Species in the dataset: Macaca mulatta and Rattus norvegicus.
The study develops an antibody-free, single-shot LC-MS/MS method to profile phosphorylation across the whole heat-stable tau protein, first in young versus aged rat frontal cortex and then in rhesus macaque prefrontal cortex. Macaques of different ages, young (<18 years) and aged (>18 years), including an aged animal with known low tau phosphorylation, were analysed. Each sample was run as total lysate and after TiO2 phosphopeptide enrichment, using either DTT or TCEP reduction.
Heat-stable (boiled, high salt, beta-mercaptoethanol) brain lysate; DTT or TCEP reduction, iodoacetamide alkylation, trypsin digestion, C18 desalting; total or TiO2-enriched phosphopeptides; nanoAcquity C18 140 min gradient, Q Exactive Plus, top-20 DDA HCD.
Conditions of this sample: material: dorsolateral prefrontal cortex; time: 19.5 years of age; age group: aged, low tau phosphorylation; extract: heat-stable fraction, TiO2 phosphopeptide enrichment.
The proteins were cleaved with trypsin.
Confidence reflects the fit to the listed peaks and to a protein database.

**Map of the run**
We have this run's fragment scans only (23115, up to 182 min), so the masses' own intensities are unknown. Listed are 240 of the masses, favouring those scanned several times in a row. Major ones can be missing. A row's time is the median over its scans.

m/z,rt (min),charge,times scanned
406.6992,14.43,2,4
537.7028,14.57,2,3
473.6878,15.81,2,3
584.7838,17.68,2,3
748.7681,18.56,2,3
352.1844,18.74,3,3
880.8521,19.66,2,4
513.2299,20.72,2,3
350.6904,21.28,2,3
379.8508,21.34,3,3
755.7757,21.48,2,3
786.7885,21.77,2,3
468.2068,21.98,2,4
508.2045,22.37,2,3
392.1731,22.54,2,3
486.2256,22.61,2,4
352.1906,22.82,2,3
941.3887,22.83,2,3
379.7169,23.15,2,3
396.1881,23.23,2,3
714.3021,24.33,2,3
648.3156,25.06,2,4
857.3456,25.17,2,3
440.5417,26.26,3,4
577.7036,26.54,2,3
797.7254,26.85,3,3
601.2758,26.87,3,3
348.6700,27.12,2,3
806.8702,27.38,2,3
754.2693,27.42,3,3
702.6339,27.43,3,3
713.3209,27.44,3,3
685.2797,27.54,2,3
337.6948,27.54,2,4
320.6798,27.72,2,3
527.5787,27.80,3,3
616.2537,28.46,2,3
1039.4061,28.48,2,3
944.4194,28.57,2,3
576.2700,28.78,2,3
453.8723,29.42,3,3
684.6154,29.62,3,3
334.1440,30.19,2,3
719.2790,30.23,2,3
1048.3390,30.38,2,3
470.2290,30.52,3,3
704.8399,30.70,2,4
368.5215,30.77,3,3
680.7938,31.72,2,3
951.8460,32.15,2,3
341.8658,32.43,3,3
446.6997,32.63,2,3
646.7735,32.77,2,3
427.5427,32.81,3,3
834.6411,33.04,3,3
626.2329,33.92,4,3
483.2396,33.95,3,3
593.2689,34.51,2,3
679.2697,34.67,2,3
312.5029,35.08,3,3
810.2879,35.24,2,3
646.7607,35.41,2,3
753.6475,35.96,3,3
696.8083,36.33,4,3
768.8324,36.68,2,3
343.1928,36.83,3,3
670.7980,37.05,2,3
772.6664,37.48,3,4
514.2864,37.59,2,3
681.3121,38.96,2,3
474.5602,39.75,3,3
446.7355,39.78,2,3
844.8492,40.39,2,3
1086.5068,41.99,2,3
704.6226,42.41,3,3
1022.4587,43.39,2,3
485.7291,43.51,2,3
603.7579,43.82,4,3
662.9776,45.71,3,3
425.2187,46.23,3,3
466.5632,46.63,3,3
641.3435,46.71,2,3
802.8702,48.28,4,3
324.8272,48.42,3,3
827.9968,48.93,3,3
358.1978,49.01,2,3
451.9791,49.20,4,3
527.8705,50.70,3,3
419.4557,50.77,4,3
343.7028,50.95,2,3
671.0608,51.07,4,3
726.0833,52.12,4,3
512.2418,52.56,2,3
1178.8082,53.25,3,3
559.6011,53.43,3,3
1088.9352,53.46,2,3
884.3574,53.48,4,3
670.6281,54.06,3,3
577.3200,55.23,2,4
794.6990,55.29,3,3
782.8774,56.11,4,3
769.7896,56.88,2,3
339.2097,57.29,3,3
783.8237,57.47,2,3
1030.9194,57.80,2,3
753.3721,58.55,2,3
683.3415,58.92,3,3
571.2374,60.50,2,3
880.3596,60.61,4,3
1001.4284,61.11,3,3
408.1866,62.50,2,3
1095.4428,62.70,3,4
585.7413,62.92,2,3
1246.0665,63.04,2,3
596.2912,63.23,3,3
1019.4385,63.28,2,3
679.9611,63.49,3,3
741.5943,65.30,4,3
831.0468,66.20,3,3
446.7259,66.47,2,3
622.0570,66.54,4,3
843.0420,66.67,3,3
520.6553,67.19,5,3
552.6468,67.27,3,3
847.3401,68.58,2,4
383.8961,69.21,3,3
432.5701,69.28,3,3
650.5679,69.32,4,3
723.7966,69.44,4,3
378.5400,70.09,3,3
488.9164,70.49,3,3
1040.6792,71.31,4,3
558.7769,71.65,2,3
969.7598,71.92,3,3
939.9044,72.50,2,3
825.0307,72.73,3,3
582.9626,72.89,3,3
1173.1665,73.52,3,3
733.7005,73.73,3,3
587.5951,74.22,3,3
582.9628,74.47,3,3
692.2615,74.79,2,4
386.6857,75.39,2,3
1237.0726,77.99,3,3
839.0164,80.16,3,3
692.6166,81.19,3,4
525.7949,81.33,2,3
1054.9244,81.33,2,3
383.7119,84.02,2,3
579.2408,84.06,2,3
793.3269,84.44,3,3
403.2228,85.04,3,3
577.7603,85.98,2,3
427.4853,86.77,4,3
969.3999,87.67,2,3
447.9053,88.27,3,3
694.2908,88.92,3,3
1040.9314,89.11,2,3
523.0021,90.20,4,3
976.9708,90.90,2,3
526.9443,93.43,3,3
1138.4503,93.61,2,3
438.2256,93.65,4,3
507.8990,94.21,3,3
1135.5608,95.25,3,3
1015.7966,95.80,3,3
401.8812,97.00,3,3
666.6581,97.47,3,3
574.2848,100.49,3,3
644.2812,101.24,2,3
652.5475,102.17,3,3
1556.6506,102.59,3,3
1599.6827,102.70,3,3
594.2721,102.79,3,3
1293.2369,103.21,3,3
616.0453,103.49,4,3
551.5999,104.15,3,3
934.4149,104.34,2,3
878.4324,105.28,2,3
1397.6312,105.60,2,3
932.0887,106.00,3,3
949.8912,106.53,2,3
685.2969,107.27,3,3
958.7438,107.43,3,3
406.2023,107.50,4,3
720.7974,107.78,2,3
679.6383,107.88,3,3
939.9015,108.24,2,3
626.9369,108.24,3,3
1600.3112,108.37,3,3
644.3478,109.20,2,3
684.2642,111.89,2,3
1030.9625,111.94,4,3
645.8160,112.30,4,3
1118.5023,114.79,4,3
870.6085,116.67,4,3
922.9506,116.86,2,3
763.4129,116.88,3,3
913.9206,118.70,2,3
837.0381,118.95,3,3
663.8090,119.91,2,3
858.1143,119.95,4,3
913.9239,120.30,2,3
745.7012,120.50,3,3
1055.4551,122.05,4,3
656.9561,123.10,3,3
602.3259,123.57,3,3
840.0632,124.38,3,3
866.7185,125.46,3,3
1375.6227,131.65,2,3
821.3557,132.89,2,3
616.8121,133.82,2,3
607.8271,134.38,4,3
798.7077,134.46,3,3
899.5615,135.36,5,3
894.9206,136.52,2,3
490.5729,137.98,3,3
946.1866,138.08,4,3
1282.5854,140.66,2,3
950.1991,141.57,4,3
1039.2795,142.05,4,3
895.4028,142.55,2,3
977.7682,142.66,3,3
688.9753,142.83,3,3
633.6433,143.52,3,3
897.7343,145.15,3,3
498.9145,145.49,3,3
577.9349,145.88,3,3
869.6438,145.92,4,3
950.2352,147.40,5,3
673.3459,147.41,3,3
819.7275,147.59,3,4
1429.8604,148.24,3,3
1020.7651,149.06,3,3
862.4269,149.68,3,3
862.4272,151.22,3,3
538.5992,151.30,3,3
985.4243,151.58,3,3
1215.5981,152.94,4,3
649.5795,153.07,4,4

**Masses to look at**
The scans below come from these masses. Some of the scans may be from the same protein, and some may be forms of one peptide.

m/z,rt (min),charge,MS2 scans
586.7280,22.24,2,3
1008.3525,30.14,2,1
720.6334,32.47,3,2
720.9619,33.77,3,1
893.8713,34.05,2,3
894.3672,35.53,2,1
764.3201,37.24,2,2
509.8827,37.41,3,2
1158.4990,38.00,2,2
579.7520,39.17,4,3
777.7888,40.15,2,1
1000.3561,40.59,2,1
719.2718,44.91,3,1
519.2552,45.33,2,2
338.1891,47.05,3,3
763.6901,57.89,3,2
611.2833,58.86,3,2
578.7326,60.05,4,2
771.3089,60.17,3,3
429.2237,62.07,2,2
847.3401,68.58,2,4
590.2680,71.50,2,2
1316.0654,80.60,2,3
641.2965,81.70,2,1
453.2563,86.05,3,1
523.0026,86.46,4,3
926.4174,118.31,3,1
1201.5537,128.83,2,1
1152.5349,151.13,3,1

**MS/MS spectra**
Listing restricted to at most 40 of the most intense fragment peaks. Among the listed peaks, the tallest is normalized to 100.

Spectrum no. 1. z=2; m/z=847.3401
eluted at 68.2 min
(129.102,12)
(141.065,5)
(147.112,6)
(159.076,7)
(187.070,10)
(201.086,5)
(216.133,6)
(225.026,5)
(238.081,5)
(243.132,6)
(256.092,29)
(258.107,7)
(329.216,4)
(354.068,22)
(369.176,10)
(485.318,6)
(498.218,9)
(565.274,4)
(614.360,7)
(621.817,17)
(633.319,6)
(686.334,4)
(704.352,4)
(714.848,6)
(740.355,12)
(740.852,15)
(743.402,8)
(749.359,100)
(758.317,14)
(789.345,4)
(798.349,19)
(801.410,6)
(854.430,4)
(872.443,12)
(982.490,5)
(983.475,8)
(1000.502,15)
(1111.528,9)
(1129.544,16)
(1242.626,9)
Top hit: S[Phospho]GELEQEEERLS[Phospho]K, probability 99%
Fragment ions: [(129.102, "y1-H2O"), (147.112, "y1"), (159.076, "internal GE-CO"), (187.070, "internal GE"), (216.133, "y2-H3PO4"), (225.026, "b2"), (243.132, "internal EL"), (256.092, "b3-H3PO4"), (258.107, "internal EQ"), (329.216, "y3-H3PO4"), (354.068, "b3"), (369.176, "b4-H3PO4"), (485.318, "y4-H3PO4"), (498.218, "b5-H3PO4"), (565.274, "y9-H3PO4(2+)"), (614.360, "y5-H3PO4"), (621.817, "y10-H3PO4(2+)"), (686.334, "y11-H3PO4(2+)"), (714.848, "y12-H3PO4(2+)"), (743.402, "y6-H3PO4"), (798.349, "p-H3PO4(2+)"), (872.443, "y7-H3PO4"), (1000.502, "y8-H3PO4"), (1129.544, "y9-H3PO4"), (1242.626, "y10-H3PO4")]

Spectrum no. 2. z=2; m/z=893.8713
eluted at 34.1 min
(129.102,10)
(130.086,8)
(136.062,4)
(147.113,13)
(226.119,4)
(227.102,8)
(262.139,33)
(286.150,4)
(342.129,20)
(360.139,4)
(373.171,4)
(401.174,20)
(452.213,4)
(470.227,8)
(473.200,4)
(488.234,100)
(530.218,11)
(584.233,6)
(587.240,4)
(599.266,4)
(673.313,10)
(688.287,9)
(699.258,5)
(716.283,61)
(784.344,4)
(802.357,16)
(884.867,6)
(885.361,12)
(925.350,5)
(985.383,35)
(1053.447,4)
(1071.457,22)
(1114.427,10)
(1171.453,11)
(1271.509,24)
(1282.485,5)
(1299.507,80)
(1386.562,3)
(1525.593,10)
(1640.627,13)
Top hit: REDEGEPGDEGQPEDK, probability 99%
Fragment ions: [(129.102, "y1-H2O"), (130.086, "y1-NH3"), (147.113, "y1"), (226.119, "internal QP"), (227.102, "internal EP"), (262.139, "y2"), (286.150, "b2"), (342.129, "internal PED"), (373.171, "y3-H2O"), (401.174, "b3"), (470.227, "y4-H2O"), (488.234, "y4"), (530.218, "b4"), (584.233, "internal PGDEGQ"), (587.240, "b5"), (599.266, "y5-NH3"), (673.313, "y6"), (688.287, "a6"), (699.258, "b6-NH3"), (716.283, "b6"), (784.344, "y7-H2O"), (802.357, "y7"), (884.867, "p-H2O(2+)"), (885.361, "p-NH3(2+)"), (985.383, "b9"), (1053.447, "y10-H2O"), (1071.457, "y10"), (1114.427, "b10"), (1171.453, "b11"), (1271.509, "a12"), (1282.485, "b12-NH3"), (1299.507, "b12"), (1386.562, "y13"), (1525.593, "b14"), (1640.627, "b15")]

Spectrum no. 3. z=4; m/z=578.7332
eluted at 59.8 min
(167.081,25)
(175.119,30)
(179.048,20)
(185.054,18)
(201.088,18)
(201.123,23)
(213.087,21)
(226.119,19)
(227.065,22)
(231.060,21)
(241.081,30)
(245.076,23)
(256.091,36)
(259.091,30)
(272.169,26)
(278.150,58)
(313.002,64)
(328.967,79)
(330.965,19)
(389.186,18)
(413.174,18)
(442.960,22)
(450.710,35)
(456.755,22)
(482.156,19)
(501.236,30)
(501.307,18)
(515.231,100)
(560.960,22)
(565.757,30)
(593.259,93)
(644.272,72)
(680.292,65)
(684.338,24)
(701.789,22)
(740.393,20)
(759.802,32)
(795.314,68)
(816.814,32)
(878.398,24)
Top hit: RRAEEEEEEEDDDSGEEMK, probability 90%
Fragment ions: [(201.088, "internal AE"), (227.065, "internal ED-H2O"), (231.060, "internal DD"), (241.081, "internal EE-H2O"), (245.076, "internal ED"), (259.091, "internal EE"), (278.150, "y2"), (389.186, "y3-H2O"), (450.710, "b7(2+)"), (515.231, "b8(2+)"), (593.259, "y5"), (644.272, "b10(2+)"), (680.292, "y6"), (701.789, "b11(2+)"), (795.314, "y7"), (816.814, "b13(2+)")]

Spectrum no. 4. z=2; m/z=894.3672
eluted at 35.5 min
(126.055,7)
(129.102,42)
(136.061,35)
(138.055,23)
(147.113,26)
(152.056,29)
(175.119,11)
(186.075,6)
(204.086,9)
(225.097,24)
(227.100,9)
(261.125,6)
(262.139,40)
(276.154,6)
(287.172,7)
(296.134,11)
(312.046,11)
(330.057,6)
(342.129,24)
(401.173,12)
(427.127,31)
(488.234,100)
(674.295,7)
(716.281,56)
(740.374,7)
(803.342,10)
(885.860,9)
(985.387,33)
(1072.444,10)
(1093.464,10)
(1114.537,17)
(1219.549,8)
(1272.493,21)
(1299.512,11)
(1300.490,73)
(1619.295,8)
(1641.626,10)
Compared with scan 2, the neutral mass is about 0.99 Da heavier. The peaks in common include scan 2's b3, b6, b9, y1, y2 and y4. Shifted by that mass: that scan's b12 to 1300.490, b15 to 1641.626, y6 to 674.295, y7 to 803.342, y10 to 1072.444.
Top hit: REDEGEPGDEGQ[Deamidated]PEDK, probability 90%
Fragment ions: [(129.102, "y1-H2O"), (147.113, "y1"), (227.100, "internal EP"), (262.139, "y2"), (342.129, "internal PED"), (401.173, "b3"), (488.234, "y4"), (674.295, "y6"), (716.281, "b6"), (803.342, "y7"), (885.860, "p-NH3(2+)"), (985.387, "b9"), (1072.444, "y10"), (1272.493, "a12"), (1300.490, "b12"), (1641.626, "b15")]

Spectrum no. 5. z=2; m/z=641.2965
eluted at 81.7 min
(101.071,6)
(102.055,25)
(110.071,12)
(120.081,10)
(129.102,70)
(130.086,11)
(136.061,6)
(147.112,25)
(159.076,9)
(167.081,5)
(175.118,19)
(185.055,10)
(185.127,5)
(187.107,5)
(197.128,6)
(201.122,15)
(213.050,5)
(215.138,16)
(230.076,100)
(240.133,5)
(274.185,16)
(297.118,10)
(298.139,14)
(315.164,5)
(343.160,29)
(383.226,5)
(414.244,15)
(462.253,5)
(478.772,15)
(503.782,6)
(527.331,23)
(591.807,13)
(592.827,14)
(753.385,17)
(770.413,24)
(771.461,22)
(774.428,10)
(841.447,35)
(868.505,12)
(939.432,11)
Top hit: DNLAQDLGT[Phospho]VR, probability 99%
Fragment ions: [(101.071, "imm(Q)"), (175.118, "y1"), (185.127, "internal LA"), (213.050, "b2-NH3"), (230.076, "b2"), (274.185, "y2"), (315.164, "a3"), (343.160, "b3"), (414.244, "y4-H3PO4"), (527.331, "y5-H3PO4"), (770.413, "y7-H3PO4"), (841.447, "y8-H3PO4"), (939.432, "y8")]

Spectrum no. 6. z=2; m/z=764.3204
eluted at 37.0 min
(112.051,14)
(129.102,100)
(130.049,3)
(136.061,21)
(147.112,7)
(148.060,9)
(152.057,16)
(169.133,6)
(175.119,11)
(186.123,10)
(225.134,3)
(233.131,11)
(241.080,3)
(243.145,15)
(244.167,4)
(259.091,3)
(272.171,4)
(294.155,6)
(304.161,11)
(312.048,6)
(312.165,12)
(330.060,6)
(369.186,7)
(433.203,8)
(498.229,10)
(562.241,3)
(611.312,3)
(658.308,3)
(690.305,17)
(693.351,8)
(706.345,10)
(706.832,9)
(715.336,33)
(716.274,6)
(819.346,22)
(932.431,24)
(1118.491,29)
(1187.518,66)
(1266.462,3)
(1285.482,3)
Top hit: GGKS[Phospho]GELEQEEER, probability 99%
Fragment ions: [(175.119, "y1"), (186.123, "internal GK"), (225.134, "b3-H2O"), (241.080, "internal EE-H2O"), (243.145, "b3"), (259.091, "internal EE"), (304.161, "y2"), (312.165, "b4-H3PO4"), (369.186, "b5-H3PO4"), (433.203, "y3"), (498.229, "b6-H3PO4"), (562.241, "y4"), (611.312, "b7-H3PO4"), (658.308, "y11-H3PO4(2+)"), (690.305, "y5"), (715.336, "p-H3PO4(2+)"), (819.346, "y6"), (932.431, "y7"), (1118.491, "y9"), (1187.518, "y10-H3PO4"), (1285.482, "y10")]

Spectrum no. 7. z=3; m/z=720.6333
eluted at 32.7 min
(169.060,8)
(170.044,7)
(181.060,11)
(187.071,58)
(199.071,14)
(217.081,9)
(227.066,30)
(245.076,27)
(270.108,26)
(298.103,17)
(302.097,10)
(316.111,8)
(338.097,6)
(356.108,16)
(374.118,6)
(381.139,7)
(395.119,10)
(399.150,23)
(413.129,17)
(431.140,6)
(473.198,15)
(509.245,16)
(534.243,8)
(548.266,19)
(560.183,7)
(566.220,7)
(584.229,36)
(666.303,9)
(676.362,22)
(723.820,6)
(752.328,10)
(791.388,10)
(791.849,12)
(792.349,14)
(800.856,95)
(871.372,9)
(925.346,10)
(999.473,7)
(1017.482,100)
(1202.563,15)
Top hit: EDEGEPGDEGQPEDKGSQEK, probability 99%
Fragment ions: [(169.060, "internal EG-H2O"), (187.071, "internal EG"), (217.081, "a2"), (227.066, "b2-H2O"), (245.076, "b2"), (270.108, "internal PGD"), (298.103, "internal EGE-H2O"), (302.097, "internal DEG"), (316.111, "internal EGE"), (356.108, "b3-H2O"), (374.118, "b3"), (399.150, "internal EPGD"), (413.129, "b4-H2O"), (431.140, "b4"), (509.245, "y9(2+)"), (548.266, "y5"), (560.183, "b5"), (584.229, "internal PGDEGQ"), (666.303, "y12(2+)"), (676.362, "y6"), (723.820, "y13(2+)"), (752.328, "y14(2+)"), (791.388, "y7"), (791.849, "y15-H2O(2+)"), (792.349, "y15-NH3(2+)"), (800.856, "y15(2+)"), (999.473, "y9-H2O"), (1017.482, "y9"), (1202.563, "y11")]

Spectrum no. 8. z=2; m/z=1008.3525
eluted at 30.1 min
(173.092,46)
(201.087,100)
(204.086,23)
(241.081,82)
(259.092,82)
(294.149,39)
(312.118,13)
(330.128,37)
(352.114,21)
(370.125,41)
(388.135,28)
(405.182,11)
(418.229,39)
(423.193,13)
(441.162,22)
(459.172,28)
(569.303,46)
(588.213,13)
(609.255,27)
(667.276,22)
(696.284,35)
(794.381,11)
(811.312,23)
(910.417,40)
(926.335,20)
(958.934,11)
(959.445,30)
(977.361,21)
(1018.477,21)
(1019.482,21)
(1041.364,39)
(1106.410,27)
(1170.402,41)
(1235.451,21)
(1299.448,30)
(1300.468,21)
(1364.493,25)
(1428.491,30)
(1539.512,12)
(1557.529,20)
Top hit: AEEEEEEEDDDSGEEM[Oxidation]K, probability 99%
Fragment ions: [(173.092, "a2"), (201.087, "b2"), (241.081, "internal EE-H2O"), (259.092, "internal EE"), (294.149, "y2"), (312.118, "b3-H2O"), (330.128, "b3"), (370.125, "internal EEE-H2O"), (388.135, "internal EEE"), (405.182, "y3-H2O"), (423.193, "y3"), (441.162, "b4-H2O"), (459.172, "b4"), (588.213, "b5"), (609.255, "y5"), (696.284, "y6"), (811.312, "y7"), (926.335, "y8"), (977.361, "y9-CH4SO"), (1041.364, "y9"), (1106.410, "y10-CH4SO"), (1170.402, "y10"), (1235.451, "y11-CH4SO"), (1299.448, "y11"), (1364.493, "y12-CH4SO"), (1428.491, "y12"), (1539.512, "y13-H2O"), (1557.529, "y13")]

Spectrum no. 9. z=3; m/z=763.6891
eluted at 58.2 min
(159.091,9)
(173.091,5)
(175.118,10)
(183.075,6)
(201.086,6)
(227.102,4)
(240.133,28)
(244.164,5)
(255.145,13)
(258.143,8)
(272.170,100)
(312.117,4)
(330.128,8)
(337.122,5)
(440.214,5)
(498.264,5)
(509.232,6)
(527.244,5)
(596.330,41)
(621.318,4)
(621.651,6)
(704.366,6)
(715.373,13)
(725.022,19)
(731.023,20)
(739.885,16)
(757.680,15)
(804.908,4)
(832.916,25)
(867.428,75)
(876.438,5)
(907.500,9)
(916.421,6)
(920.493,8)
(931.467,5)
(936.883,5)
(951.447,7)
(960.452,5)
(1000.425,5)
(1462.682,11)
Top hit: EAEKS[Phospho]GEATDGARPQALPEPR, probability 99%
Fragment ions: [(173.091, "a2"), (175.118, "y1"), (183.075, "b2-H2O"), (201.086, "b2"), (227.102, "internal PE"), (240.133, "internal EK-H2O"), (255.145, "y2-NH3"), (258.143, "internal EK"), (272.170, "y2"), (312.117, "b3-H2O"), (330.128, "b3"), (440.214, "b4-H2O"), (498.264, "y4"), (527.244, "b5-H3PO4"), (596.330, "y11(2+)"), (704.366, "y13(2+)"), (731.023, "p-H3PO4(3+)"), (739.885, "y14(2+)"), (757.680, "p-H2O(3+)"), (832.916, "y16(2+)"), (867.428, "y17-H3PO4(2+)"), (907.500, "y8"), (916.421, "y17(2+)"), (931.467, "y18-H3PO4(2+)"), (960.452, "b19-H3PO4(2+)"), (1000.425, "b10-H3PO4")]

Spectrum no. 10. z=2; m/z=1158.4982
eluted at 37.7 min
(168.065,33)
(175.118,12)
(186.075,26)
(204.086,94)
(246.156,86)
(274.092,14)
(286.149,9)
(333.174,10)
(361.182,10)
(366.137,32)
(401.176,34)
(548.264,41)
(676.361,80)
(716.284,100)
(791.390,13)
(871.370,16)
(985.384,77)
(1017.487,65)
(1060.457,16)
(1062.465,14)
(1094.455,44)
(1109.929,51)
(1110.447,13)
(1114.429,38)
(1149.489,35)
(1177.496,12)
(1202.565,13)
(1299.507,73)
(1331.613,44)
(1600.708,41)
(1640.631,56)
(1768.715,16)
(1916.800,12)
Compared with scan 7, this peptide measures about 156.10 Da heavier. The peaks in common include that scan's y5, y6, y7, y9 and y11. Shifted by that mass: scan 7's b2 to 401.176 (b3 here), b5 to 716.284 (b6 here).
Top hit: REDEGEPGDEGQPEDKGSQEK, probability 90%
Fragment ions: [(286.149, "b2"), (401.176, "b3"), (548.264, "y5"), (676.361, "y6"), (716.284, "b6"), (791.390, "y7"), (985.384, "b9"), (1017.487, "y9"), (1114.429, "b10"), (1149.489, "p-H2O(2+)"), (1202.565, "y11"), (1299.507, "b12"), (1331.613, "y12"), (1600.708, "y15"), (1640.631, "b15"), (1768.715, "b16")]

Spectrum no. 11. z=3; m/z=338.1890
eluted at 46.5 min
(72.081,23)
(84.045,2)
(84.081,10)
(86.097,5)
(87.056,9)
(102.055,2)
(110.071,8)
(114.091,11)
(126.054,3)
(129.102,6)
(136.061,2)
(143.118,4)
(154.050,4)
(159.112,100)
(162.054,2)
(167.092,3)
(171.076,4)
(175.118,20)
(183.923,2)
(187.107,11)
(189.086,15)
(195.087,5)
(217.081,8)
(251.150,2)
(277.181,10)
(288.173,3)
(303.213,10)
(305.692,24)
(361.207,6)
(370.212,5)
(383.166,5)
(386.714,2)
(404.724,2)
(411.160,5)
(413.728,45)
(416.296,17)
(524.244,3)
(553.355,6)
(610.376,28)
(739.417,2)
Top hit: SVSEGHLKR, probability 99%
Fragment ions: [(72.081, "imm(V)"), (84.045, "imm(E-H2O)"), (84.081, "imm(K-NH3)"), (86.097, "imm(L/I)"), (102.055, "imm(E)"), (110.071, "imm(H)"), (159.112, "a2"), (167.092, "internal GH-CO"), (175.118, "y1"), (187.107, "b2"), (189.086, "internal SE-CO"), (195.087, "internal GH"), (217.081, "internal SE"), (251.150, "internal HL"), (277.181, "y4(2+)"), (303.213, "y2"), (305.692, "y5(2+)"), (361.207, "y6-H2O(2+)"), (370.212, "y6(2+)"), (404.724, "y7-H2O(2+)"), (411.160, "internal SEGH"), (413.728, "y7(2+)"), (416.296, "y3"), (553.355, "y4"), (610.376, "y5"), (739.417, "y6")]

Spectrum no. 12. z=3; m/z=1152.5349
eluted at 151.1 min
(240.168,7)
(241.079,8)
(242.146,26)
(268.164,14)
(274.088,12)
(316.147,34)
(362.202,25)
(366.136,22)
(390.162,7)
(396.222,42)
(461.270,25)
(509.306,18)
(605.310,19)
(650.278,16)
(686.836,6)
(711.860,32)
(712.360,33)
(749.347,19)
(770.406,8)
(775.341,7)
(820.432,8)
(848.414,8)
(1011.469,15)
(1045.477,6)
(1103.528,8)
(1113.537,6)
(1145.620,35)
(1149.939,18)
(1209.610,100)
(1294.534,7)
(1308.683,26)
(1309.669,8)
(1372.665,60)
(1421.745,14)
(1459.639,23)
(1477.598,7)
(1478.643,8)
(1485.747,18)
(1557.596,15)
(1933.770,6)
Top hit: LQSTEFS[Phospho]PSGSETGSPGLQIYPYEM[Oxidation]LVVTNK, probability 25%; alternatively LQSTEFSPSGSETGS[Phospho]PGLQIYPYEM[Oxidation]LVVTNK, probability 15%; alternatively LQS[Phospho]TEFSPSGSETGSPGLQIYPYEM[Oxidation]LVVTNK, probability 5%
These differ only in where the modification sits.
Fragment ions for the first candidate: [(242.146, "b2"), (268.164, "internal PGL"), (362.202, "y3"), (390.162, "internal PYE"), (396.222, "internal PGLQ"), (461.270, "y4"), (509.306, "internal PGLQI"), (605.310, "y10(2+)"), (650.278, "internal PYEM[Oxidation]L"), (686.836, "y11(2+)"), (749.347, "internal PYEM[Oxidation]LV"), (775.341, "b7-H3PO4"), (1209.610, "y10"), (1372.665, "y11"), (1485.747, "y12"), (1557.596, "b15-H2O")]

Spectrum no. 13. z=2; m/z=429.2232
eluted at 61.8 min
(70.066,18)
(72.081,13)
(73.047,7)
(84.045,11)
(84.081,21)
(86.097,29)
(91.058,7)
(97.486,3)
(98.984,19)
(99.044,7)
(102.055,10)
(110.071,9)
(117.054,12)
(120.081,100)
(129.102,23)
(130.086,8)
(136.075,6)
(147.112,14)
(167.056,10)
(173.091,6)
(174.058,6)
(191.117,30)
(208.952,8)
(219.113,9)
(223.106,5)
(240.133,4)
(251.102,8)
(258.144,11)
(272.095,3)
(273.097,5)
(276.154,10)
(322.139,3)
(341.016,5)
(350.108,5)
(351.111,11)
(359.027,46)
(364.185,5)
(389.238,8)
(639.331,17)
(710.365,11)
Top hit: FASYIEK, probability 99%
Fragment ions: [(84.045, "imm(E-H2O)"), (84.081, "imm(K-NH3)"), (86.097, "imm(L/I)"), (102.055, "imm(E)"), (120.081, "imm(F)"), (129.102, "y1-H2O"), (130.086, "y1-NH3"), (136.075, "imm(Y)"), (147.112, "y1"), (191.117, "a2"), (219.113, "b2"), (223.106, "internal SY-CO"), (251.102, "internal SY"), (258.144, "y2-H2O"), (276.154, "y2"), (322.139, "internal ASY"), (364.185, "internal SYI"), (389.238, "y3"), (639.331, "y5"), (710.365, "y6")]

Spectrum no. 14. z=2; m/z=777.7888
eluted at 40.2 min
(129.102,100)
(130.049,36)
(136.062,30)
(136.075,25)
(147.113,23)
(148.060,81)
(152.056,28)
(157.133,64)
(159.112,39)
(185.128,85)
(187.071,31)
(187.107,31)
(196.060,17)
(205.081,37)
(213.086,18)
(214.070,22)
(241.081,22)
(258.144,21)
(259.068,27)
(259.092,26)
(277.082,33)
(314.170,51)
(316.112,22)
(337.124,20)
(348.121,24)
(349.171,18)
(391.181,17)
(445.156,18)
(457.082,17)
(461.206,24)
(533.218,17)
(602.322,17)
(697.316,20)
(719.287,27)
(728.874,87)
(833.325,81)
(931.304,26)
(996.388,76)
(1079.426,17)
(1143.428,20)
Top hit: LAEM[Oxidation]YGGGES[Phospho]DKDS, probability 95%
Fragment ions: [(136.075, "imm(Y)"), (157.133, "a2"), (185.128, "b2"), (314.170, "b3"), (348.121, "internal AEM[Oxidation]"), (349.171, "y3"), (461.206, "b4"), (533.218, "y5-H3PO4"), (719.287, "y7-H3PO4"), (833.325, "y9-H3PO4"), (931.304, "y9"), (996.388, "y10-H3PO4"), (1143.428, "y11-H3PO4")]

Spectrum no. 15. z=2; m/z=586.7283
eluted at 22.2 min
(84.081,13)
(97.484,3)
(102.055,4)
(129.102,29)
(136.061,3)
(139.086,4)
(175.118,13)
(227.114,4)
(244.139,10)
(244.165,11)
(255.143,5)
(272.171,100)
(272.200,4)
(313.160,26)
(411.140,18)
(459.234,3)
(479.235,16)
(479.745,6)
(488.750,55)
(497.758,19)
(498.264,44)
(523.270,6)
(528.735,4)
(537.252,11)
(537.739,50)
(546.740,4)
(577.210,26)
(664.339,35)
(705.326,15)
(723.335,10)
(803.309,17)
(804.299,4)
Top hit: SRS[Phospho]PS[Phospho]PEPR, probability 99%
Fragment ions: [(102.055, "imm(E)"), (175.118, "y1"), (227.114, "b2-NH3"), (244.139, "b2"), (255.143, "y2-NH3"), (272.171, "y2"), (313.160, "b3-H3PO4"), (411.140, "b3"), (498.264, "y4"), (537.739, "p-H3PO4(2+)"), (577.210, "b5-H3PO4"), (664.339, "y6-H3PO4"), (803.309, "b7-H3PO4")]

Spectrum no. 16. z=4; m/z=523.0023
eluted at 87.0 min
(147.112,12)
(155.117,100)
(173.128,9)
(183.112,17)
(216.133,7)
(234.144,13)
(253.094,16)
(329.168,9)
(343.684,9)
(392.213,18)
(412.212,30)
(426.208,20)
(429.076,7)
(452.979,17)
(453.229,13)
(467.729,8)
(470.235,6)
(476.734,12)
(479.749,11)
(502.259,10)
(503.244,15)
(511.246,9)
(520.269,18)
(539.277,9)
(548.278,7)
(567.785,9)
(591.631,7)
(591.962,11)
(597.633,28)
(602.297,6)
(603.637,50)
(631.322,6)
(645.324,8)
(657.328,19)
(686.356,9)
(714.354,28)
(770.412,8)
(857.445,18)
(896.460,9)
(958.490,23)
Top hit: S[Phospho]LPDRTPFHTSLHQGTSK, probability 55%; alternatively SLPDRT[Phospho]PFHTSLHQGTSK, probability 45%
These differ only in where the modification sits.
Fragment ions for the first candidate: [(147.112, "y1"), (183.112, "b2-H3PO4"), (216.133, "y2-H2O"), (234.144, "y2"), (253.094, "a2"), (329.168, "y6(2+)"), (392.213, "y4"), (452.979, "y16(4+)"), (453.229, "y16(4+) iso1"), (470.235, "internal PDRT"), (479.749, "y9(2+)"), (502.259, "y5-H2O"), (503.244, "y5-NH3"), (520.269, "y5"), (539.277, "y10-H2O(2+)"), (548.278, "y10(2+)"), (567.785, "b10-H3PO4(2+)"), (603.637, "y16(3+)"), (657.328, "y6"), (714.354, "internal PDRTPF"), (770.412, "y7"), (857.445, "y8"), (896.460, "b8-H3PO4"), (958.490, "y9")]

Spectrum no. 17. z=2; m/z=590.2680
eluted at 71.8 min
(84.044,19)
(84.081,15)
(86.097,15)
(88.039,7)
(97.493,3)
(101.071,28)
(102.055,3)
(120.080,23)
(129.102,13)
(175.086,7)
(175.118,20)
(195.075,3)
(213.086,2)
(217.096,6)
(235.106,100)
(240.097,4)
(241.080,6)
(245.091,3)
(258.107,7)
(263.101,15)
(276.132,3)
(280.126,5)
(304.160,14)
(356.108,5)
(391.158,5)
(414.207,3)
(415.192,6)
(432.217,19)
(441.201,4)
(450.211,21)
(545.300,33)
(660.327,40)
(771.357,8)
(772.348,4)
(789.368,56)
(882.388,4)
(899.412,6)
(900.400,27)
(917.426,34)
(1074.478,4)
Top hit: DFQEDLQER, probability 99%
Fragment ions: [(84.044, "imm(E-H2O)"), (86.097, "imm(L/I)"), (88.039, "a1"), (101.071, "imm(Q)"), (102.055, "imm(E)"), (120.080, "imm(F)"), (175.118, "y1"), (235.106, "a2"), (240.097, "internal QE-H2O"), (245.091, "b2-H2O"), (258.107, "internal QE"), (263.101, "b2"), (276.132, "internal FQ"), (304.160, "y2"), (391.158, "b3"), (414.207, "y3-H2O"), (415.192, "y3-NH3"), (432.217, "y3"), (450.211, "y7-H2O(2+)"), (545.300, "y4"), (660.327, "y5"), (771.357, "y6-H2O"), (772.348, "y6-NH3"), (789.368, "y6"), (899.412, "y7-H2O"), (900.400, "y7-NH3"), (917.426, "y7")]

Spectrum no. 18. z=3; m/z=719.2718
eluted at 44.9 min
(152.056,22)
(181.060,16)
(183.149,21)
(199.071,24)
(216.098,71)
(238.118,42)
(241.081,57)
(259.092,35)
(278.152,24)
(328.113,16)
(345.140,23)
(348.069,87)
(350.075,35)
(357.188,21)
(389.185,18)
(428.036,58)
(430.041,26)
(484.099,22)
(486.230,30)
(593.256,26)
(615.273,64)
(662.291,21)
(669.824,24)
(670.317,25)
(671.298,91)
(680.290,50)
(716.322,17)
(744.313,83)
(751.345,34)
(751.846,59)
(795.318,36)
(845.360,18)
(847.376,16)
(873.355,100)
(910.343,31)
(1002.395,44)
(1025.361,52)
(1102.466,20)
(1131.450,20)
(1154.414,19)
Relative to scan 3, this peptide measures about 156.11 Da lighter. The peaks in common include that scan's y2, y5, y6 and y7.
Top hit: RAEEEEEEEDDDSGEEMK, probability 99%
Fragment ions: [(241.081, "internal EE-H2O"), (259.092, "internal EE"), (278.152, "y2"), (357.188, "b3"), (389.185, "y3-H2O"), (486.230, "b4"), (593.256, "y5"), (615.273, "b5"), (680.290, "y6"), (716.322, "a6"), (744.313, "b6"), (795.318, "y7"), (845.360, "a7"), (873.355, "b7"), (910.343, "y8"), (1002.395, "b8"), (1025.361, "y9"), (1131.450, "b9"), (1154.414, "y10")]

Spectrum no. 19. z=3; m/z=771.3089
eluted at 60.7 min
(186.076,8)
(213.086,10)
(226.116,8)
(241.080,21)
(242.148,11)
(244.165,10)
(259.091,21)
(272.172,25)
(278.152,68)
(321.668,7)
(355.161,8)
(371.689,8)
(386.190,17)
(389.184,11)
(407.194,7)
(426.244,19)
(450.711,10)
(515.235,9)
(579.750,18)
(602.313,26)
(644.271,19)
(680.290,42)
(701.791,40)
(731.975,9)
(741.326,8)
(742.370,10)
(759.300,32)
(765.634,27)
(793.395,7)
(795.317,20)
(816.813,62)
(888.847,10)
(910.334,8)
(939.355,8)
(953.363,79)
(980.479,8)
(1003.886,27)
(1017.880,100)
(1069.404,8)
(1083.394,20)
The same neutral mass as scan 3, in a different charge state. Recurring here: scan 3's b7(2+), b8(2+), b10(2+), b11(2+), b13(2+), y2, y6 and y7.
Top hit: RRAEEEEEEEDDDSGEEMK, probability 99%
Fragment ions: [(241.080, "internal EE-H2O"), (259.091, "internal EE"), (278.152, "y2"), (321.668, "b5(2+)"), (386.190, "b6(2+)"), (389.184, "y3-H2O"), (407.194, "y3"), (450.711, "b7(2+)"), (515.235, "b8(2+)"), (579.750, "b9(2+)"), (644.271, "b10(2+)"), (680.290, "y6"), (701.791, "b11(2+)"), (759.300, "b12(2+)"), (765.634, "p-NH3(3+)"), (795.317, "y7"), (816.813, "b13(2+)"), (888.847, "b15(2+)"), (910.334, "y8"), (953.363, "b16(2+)"), (1017.880, "b17(2+)"), (1069.404, "y18-H2O(2+)"), (1083.394, "b18(2+)")]

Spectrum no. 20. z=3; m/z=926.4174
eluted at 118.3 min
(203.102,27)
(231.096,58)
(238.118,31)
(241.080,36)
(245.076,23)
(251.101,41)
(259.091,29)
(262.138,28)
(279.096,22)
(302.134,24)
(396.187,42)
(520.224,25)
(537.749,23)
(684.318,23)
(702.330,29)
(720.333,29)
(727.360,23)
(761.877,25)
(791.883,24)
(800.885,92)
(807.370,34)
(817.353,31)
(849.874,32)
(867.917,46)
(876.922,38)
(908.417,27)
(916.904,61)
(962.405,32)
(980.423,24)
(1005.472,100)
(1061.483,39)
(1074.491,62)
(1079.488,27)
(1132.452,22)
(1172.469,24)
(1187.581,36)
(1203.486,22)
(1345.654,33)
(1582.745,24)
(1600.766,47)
Top hit: unknown

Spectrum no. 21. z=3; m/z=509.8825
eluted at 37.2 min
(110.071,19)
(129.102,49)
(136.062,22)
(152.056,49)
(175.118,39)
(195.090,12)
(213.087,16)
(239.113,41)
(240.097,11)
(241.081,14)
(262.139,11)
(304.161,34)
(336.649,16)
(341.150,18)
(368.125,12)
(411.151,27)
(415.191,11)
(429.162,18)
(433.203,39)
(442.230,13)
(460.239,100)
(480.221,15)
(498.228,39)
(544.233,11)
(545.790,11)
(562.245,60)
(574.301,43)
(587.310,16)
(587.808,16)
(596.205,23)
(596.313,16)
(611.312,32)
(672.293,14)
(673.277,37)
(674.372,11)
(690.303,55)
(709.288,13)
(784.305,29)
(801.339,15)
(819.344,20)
The same neutral mass as scan 6, at another charge and at about the same time. Recurring here: that scan's y1, y2, y3, y4, y5 and y6.
Top hit: GGKS[Phospho]GELEQEEER, probability 99%
Fragment ions: [(175.118, "y1"), (304.161, "y2"), (336.649, "y5-H2O(2+)"), (415.191, "y3-H2O"), (433.203, "y3"), (498.228, "b6-H3PO4"), (544.233, "y4-H2O"), (562.245, "y4"), (596.205, "b6"), (611.312, "b7-H3PO4"), (672.293, "y5-H2O"), (673.277, "y5-NH3"), (690.303, "y5"), (709.288, "b7"), (801.339, "y6-H2O"), (819.344, "y6")]

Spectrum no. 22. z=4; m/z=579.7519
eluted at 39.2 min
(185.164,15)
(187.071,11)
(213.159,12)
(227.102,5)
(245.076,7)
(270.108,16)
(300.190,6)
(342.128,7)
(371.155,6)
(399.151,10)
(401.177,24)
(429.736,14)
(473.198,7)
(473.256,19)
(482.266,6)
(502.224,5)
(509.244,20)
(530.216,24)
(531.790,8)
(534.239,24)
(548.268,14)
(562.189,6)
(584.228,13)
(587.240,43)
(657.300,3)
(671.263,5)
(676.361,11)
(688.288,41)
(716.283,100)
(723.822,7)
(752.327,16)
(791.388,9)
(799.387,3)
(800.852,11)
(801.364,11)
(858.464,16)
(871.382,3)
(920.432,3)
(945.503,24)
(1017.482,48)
The same neutral mass as scan 10, at another charge. Recurring here: that scan's b3, b6, y5, y6, y7 and y9.
Top hit: REDEGEPGDEGQPEDKGSQEK, probability 99%
Fragment ions: [(187.071, "internal EG"), (227.102, "internal EP"), (245.076, "internal ED"), (270.108, "internal PGD"), (342.128, "internal PED"), (399.151, "internal EPGD"), (401.177, "b3"), (502.224, "a4"), (509.244, "y9(2+)"), (530.216, "b4"), (534.239, "y15(3+)"), (548.268, "y5"), (584.228, "internal PGDEGQ"), (587.240, "b5"), (657.300, "y12-H2O(2+)"), (676.361, "y6"), (688.288, "a6"), (716.283, "b6"), (723.822, "y13(2+)"), (752.327, "y14(2+)"), (791.388, "y7"), (800.852, "y15(2+)"), (920.432, "y8"), (1017.482, "y9")]

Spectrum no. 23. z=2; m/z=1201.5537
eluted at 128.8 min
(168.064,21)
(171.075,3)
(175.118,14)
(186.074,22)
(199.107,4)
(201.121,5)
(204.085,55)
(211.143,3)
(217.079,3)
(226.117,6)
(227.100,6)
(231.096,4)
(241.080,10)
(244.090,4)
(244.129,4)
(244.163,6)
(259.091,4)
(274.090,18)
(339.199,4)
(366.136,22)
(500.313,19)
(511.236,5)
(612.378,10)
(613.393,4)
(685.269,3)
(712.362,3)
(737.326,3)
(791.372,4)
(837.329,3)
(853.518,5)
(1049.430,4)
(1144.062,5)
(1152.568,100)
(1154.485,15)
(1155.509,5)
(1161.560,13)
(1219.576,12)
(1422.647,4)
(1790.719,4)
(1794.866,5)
Top hit: [Gln->pyro-Glu]-QGWRPSSQEDS[Phospho]VEAGLPLQVR, probability 85%
Fragment ions: [(175.118, "y1"), (339.199, "internal PLQ"), (511.236, "b4"), (612.378, "y5"), (853.518, "y8"), (1152.568, "p-H3PO4(2+)"), (1154.485, "b10"), (1790.719, "b16")]

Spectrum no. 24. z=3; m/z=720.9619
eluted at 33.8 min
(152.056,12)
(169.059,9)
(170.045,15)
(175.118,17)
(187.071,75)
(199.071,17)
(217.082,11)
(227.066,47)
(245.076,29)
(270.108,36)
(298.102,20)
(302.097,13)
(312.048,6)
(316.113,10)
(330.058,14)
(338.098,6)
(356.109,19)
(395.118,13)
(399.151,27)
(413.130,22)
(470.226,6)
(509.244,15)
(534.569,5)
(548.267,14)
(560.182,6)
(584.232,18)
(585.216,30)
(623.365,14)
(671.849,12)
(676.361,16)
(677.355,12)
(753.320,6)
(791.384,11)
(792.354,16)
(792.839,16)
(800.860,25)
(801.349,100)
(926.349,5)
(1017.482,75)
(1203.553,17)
Relative to scan 7, the neutral mass is about 0.99 Da heavier. Recurring here: scan 7's b2, b5, y5, y6, y7, y9 and y9(2+). Shifted by that mass, divided by the ion's charge: scan 7's y11 to 1203.553, y15(2+) to 801.349.
Top hit: EDEGEPGDEGQ[Deamidated]PEDKGSQEK, probability 80%; alternatively EDEGEPGDEGQPEDKGSQEK via the M+1 peak, probability 5%
Either deamidation, or the instrument picked a heavier isotope.
Fragment ions for the first candidate: [(169.059, "internal EG-H2O"), (187.071, "internal EG"), (217.082, "a2"), (227.066, "b2-H2O"), (245.076, "b2"), (270.108, "internal PGD"), (298.102, "internal EGE-H2O"), (302.097, "internal DEG"), (316.113, "internal EGE"), (356.109, "b3-H2O"), (399.151, "internal EPGD"), (413.130, "b4-H2O"), (470.226, "internal PEDK"), (509.244, "y9(2+)"), (548.267, "y5"), (560.182, "b5"), (585.216, "internal PGDEGQ[Deamidated]"), (676.361, "y6"), (791.384, "y7"), (792.839, "y15-NH3(2+)"), (801.349, "y15(2+)"), (1017.482, "y9"), (1203.553, "y11")]

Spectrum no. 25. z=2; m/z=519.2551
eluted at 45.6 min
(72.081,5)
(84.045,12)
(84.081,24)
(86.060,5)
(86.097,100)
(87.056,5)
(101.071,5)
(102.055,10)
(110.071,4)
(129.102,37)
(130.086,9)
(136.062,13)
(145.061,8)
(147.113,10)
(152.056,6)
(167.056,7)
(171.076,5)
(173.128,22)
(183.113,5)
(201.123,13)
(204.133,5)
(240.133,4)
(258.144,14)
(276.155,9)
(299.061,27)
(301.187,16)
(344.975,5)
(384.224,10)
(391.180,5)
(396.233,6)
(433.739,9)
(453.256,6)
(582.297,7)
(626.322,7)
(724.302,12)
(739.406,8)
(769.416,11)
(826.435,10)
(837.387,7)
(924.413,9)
Top hit: ISINQT[Phospho]PGK, probability 99%
Fragment ions: [(84.045, "imm(Q-NH3)"), (84.081, "imm(K-NH3)"), (86.097, "imm(L/I)"), (87.056, "imm(N)"), (101.071, "imm(Q)"), (129.102, "y1-H2O"), (130.086, "y1-NH3"), (147.113, "y1"), (173.128, "a2"), (183.113, "b2-H2O"), (201.123, "b2"), (204.133, "y2"), (301.187, "y3"), (384.224, "y4-H3PO4"), (626.322, "y6-H3PO4"), (724.302, "y6"), (739.406, "y7-H3PO4"), (826.435, "y8-H3PO4"), (837.387, "y7"), (924.413, "y8")]

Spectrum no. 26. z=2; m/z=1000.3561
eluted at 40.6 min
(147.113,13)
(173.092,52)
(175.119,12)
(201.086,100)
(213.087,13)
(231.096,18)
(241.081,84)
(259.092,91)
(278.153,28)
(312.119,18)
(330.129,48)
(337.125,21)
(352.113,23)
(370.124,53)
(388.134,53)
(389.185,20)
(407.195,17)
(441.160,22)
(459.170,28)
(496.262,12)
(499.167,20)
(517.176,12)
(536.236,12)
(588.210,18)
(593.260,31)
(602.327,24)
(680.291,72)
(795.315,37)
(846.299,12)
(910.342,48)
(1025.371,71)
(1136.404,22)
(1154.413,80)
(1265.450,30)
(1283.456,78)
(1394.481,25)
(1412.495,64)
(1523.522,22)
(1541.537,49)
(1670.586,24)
Against scan 8, this peptide measures about 15.99 Da lighter. Shared peaks include scan 8's b2, b3, b4 and b5. Moved by the same mass: scan 8's y2 to 278.153, y3 to 407.195, y5 to 593.260, y6 to 680.291, y7 to 795.315.
Top hit: AEEEEEEEDDDSGEEMK, probability 99%
Fragment ions: [(147.113, "y1"), (173.092, "a2"), (201.086, "b2"), (231.096, "internal EE-CO"), (241.081, "internal EE-H2O"), (259.092, "internal EE"), (278.153, "y2"), (312.119, "b3-H2O"), (330.129, "b3"), (370.124, "internal EEE-H2O"), (388.134, "internal EEE"), (389.185, "y3-H2O"), (407.195, "y3"), (441.160, "b4-H2O"), (459.170, "b4"), (517.176, "internal EEEE"), (536.236, "y4"), (588.210, "b5"), (593.260, "y5"), (680.291, "y6"), (795.315, "y7"), (846.299, "b7"), (910.342, "y8"), (1025.371, "y9"), (1136.404, "y10-H2O"), (1154.413, "y10"), (1265.450, "y11-H2O"), (1283.456, "y11"), (1394.481, "y12-H2O"), (1412.495, "y12"), (1523.522, "y13-H2O"), (1541.537, "y13"), (1670.586, "y14")]

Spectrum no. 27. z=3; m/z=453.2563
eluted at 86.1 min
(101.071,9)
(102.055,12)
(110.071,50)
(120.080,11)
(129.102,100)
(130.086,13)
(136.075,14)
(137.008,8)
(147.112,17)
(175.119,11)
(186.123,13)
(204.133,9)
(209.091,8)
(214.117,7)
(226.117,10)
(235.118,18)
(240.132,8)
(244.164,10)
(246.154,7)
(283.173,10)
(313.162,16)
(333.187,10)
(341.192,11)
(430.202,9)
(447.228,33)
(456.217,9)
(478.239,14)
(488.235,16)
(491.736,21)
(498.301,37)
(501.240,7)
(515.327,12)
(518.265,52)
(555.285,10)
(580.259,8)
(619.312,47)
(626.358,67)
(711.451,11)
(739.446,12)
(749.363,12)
Top hit: LRLDQLTANSAR, probability 99%
Fragment ions: [(101.071, "imm(Q)"), (175.119, "y1"), (246.154, "y2"), (333.187, "y3"), (430.202, "y4-NH3"), (447.228, "y4"), (498.301, "b4"), (501.240, "y5-NH3"), (518.265, "y5"), (619.312, "y6"), (626.358, "b5"), (711.451, "a6"), (739.446, "b6")]
Probably co-isolated: DKPHVNVGTIGHVDHGK [z=4] - y1 147.112, y2 204.133, y3 341.192, y4 456.217, b4 478.239, y5 555.285, y7 749.363

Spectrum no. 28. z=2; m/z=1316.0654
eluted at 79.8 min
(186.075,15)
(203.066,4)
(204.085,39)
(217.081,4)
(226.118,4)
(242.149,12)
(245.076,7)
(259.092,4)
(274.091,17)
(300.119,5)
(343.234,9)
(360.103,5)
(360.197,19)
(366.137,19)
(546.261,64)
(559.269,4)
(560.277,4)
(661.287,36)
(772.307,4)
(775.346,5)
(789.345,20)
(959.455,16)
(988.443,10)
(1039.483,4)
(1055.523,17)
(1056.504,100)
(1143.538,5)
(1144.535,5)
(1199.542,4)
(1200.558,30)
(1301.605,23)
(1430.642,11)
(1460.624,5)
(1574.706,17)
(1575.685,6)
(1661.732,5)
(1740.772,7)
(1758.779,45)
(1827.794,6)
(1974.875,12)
Top hit: LQSTEFS[Phospho]PSGSETGSPGLQN[Deamidated]GEGQR, probability 90%
Fragment ions: [(217.081, "internal SE"), (242.149, "b2"), (360.197, "y3"), (546.261, "y5"), (559.269, "b5"), (661.287, "y6"), (789.345, "y7"), (959.455, "y9"), (1039.483, "y10-NH3"), (1056.504, "y10"), (1143.538, "y11"), (1144.535, "y11 iso1"), (1200.558, "y12"), (1301.605, "y13"), (1430.642, "y14"), (1574.706, "y16"), (1661.732, "y17"), (1740.772, "y18-H2O"), (1758.779, "y18"), (1827.794, "y19-H3PO4"), (1974.875, "y20-H3PO4")]

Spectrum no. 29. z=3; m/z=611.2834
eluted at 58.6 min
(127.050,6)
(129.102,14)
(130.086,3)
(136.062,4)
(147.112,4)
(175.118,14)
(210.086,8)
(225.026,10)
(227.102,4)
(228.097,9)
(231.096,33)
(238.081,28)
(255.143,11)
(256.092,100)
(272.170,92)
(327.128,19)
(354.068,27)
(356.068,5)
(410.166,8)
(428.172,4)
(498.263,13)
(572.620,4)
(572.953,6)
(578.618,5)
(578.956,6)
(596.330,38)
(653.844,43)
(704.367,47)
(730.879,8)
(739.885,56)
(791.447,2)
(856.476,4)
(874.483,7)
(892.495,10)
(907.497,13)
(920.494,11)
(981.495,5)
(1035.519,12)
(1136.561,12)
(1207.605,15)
Against scan 9, this peptide measures about 457.22 Da lighter. The peaks in common include scan 9's y1, y2, y4, y8, y11(2+), y13(2+) and y14(2+).
Top hit: S[Phospho]GEATDGARPQALPEPR, probability 99%
Fragment ions: [(127.050, "b2-H3PO4"), (175.118, "y1"), (225.026, "b2"), (227.102, "internal PE"), (255.143, "y2-NH3"), (256.092, "b3-H3PO4"), (272.170, "y2"), (327.128, "b4-H3PO4"), (354.068, "b3"), (428.172, "b5-H3PO4"), (498.263, "y4"), (578.618, "p-H3PO4(3+)"), (578.956, "p-H3PO4(3+) iso1"), (596.330, "y11(2+)"), (653.844, "y12(2+)"), (704.367, "y13(2+)"), (730.879, "y14-H2O(2+)"), (739.885, "y14(2+)"), (907.497, "y8")]

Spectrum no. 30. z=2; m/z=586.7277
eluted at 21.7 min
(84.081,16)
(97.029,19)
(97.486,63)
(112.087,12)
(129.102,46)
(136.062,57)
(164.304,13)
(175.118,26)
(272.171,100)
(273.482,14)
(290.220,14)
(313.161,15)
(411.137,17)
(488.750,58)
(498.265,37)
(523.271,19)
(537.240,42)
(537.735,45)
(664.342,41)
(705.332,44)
Same precursor as scan 15. The peaks in common include scan 15's b3, y1, y2 and y4.
Top hit: SRS[Phospho]PS[Phospho]PEPR, probability 90%; alternatively S[Phospho]RSPS[Phospho]PEPR, probability 10%
These differ only in where the modification sits.
Fragment ions for the first candidate: [(112.087, "imm(R-NH3)"), (175.118, "y1"), (272.171, "y2"), (313.161, "b3-H3PO4"), (411.137, "b3"), (498.265, "y4"), (537.735, "p-H3PO4(2+)"), (664.342, "y6-H3PO4")]

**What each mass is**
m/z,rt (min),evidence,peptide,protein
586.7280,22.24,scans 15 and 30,SRS[Phospho]PS[Phospho]PEPR,TJP2
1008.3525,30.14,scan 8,AEEEEEEEDDDSGEEM[Oxidation]K,DMTN
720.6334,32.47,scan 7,EDEGEPGDEGQPEDKGSQEK,TCEAL6
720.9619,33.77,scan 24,EDEGEPGDEGQ[Deamidated]PEDKGSQEK (uncertain),TCEAL6
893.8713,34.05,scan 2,REDEGEPGDEGQPEDK,TCEAL6
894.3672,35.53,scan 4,REDEGEPGDEGQ[Deamidated]PEDK,TCEAL6
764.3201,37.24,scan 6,GGKS[Phospho]GELEQEEER,CHGA
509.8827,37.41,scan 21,GGKS[Phospho]GELEQEEER,CHGA
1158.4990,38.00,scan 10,REDEGEPGDEGQPEDKGSQEK,TCEAL6
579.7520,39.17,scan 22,REDEGEPGDEGQPEDKGSQEK,TCEAL6
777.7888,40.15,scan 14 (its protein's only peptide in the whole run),LAEM[Oxidation]YGGGES[Phospho]DKDS,CDH10 (rests on one peptide)
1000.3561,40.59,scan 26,AEEEEEEEDDDSGEEMK,DMTN
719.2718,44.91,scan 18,RAEEEEEEEDDDSGEEMK,DMTN
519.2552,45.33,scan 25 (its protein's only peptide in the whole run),ISINQT[Phospho]PGK,LMO7 (rests on one peptide)
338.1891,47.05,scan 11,SVSEGHLKR,GFAP
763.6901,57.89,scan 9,EAEKS[Phospho]GEATDGARPQALPEPR,CHGA
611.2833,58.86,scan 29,S[Phospho]GEATDGARPQALPEPR,CHGA
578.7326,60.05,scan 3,RRAEEEEEEEDDDSGEEMK,DMTN
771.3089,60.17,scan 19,RRAEEEEEEEDDDSGEEMK,DMTN
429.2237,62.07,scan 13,FASYIEK,GFAP
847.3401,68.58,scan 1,S[Phospho]GELEQEEERLS[Phospho]K,CHGA
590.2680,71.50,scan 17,DFQEDLQER,TCEAL6
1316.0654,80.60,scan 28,LQSTEFS[Phospho]PSGSETGSPGLQN[Deamidated]GEGQR,DMTN
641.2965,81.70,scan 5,DNLAQDLGT[Phospho]VR,GFAP
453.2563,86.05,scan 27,LRLDQLTANSAR,GFAP
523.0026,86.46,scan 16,S[Phospho]LPDRTPFHTSLHQGTSK (site uncertain),DMTN
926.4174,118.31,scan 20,not assigned,-
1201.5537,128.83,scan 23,[Gln->pyro-Glu]-QGWRPSSQEDS[Phospho]VEAGLPLQVR,CHGA
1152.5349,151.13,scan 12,LQSTEFS[Phospho]PSGSETGSPGLQIYPYEM[Oxidation]LVVTNK (only a guess),"a variant or close relative of DMTN, if the peptide is right"

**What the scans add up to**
- Scans 1, 6, 9, 21, 23 and 29: 5 peptides of Chromogranin-A (CHGA, H9FPA7). These scans cover residues 138-158, 320-335 and 393-413 of its 458 residues.
- Scans 2, 4, 7, 10, 17, 22 and 24: 4 peptides of Transcription elongation factor A like 6 (TCEAL6, F6V1R2). These scans cover residues 48-68 and 124-132 of its 200 residues.
- Scans 3, 8, 16, 18, 19, 26 and 28: 5 peptides of Dematin (DMTN, I0FPW9). These scans cover residues 213-231, 269-286 and 301-325 of its 405 residues. Scan 12 may belong here too.
- Scans 5, 11, 13 and 27: 4 peptides of Glial fibrillary acidic protein (GFAP, I2CYJ9). These scans cover residues 80-86, 125-136, 142-152 and 398-406 of its 432 residues.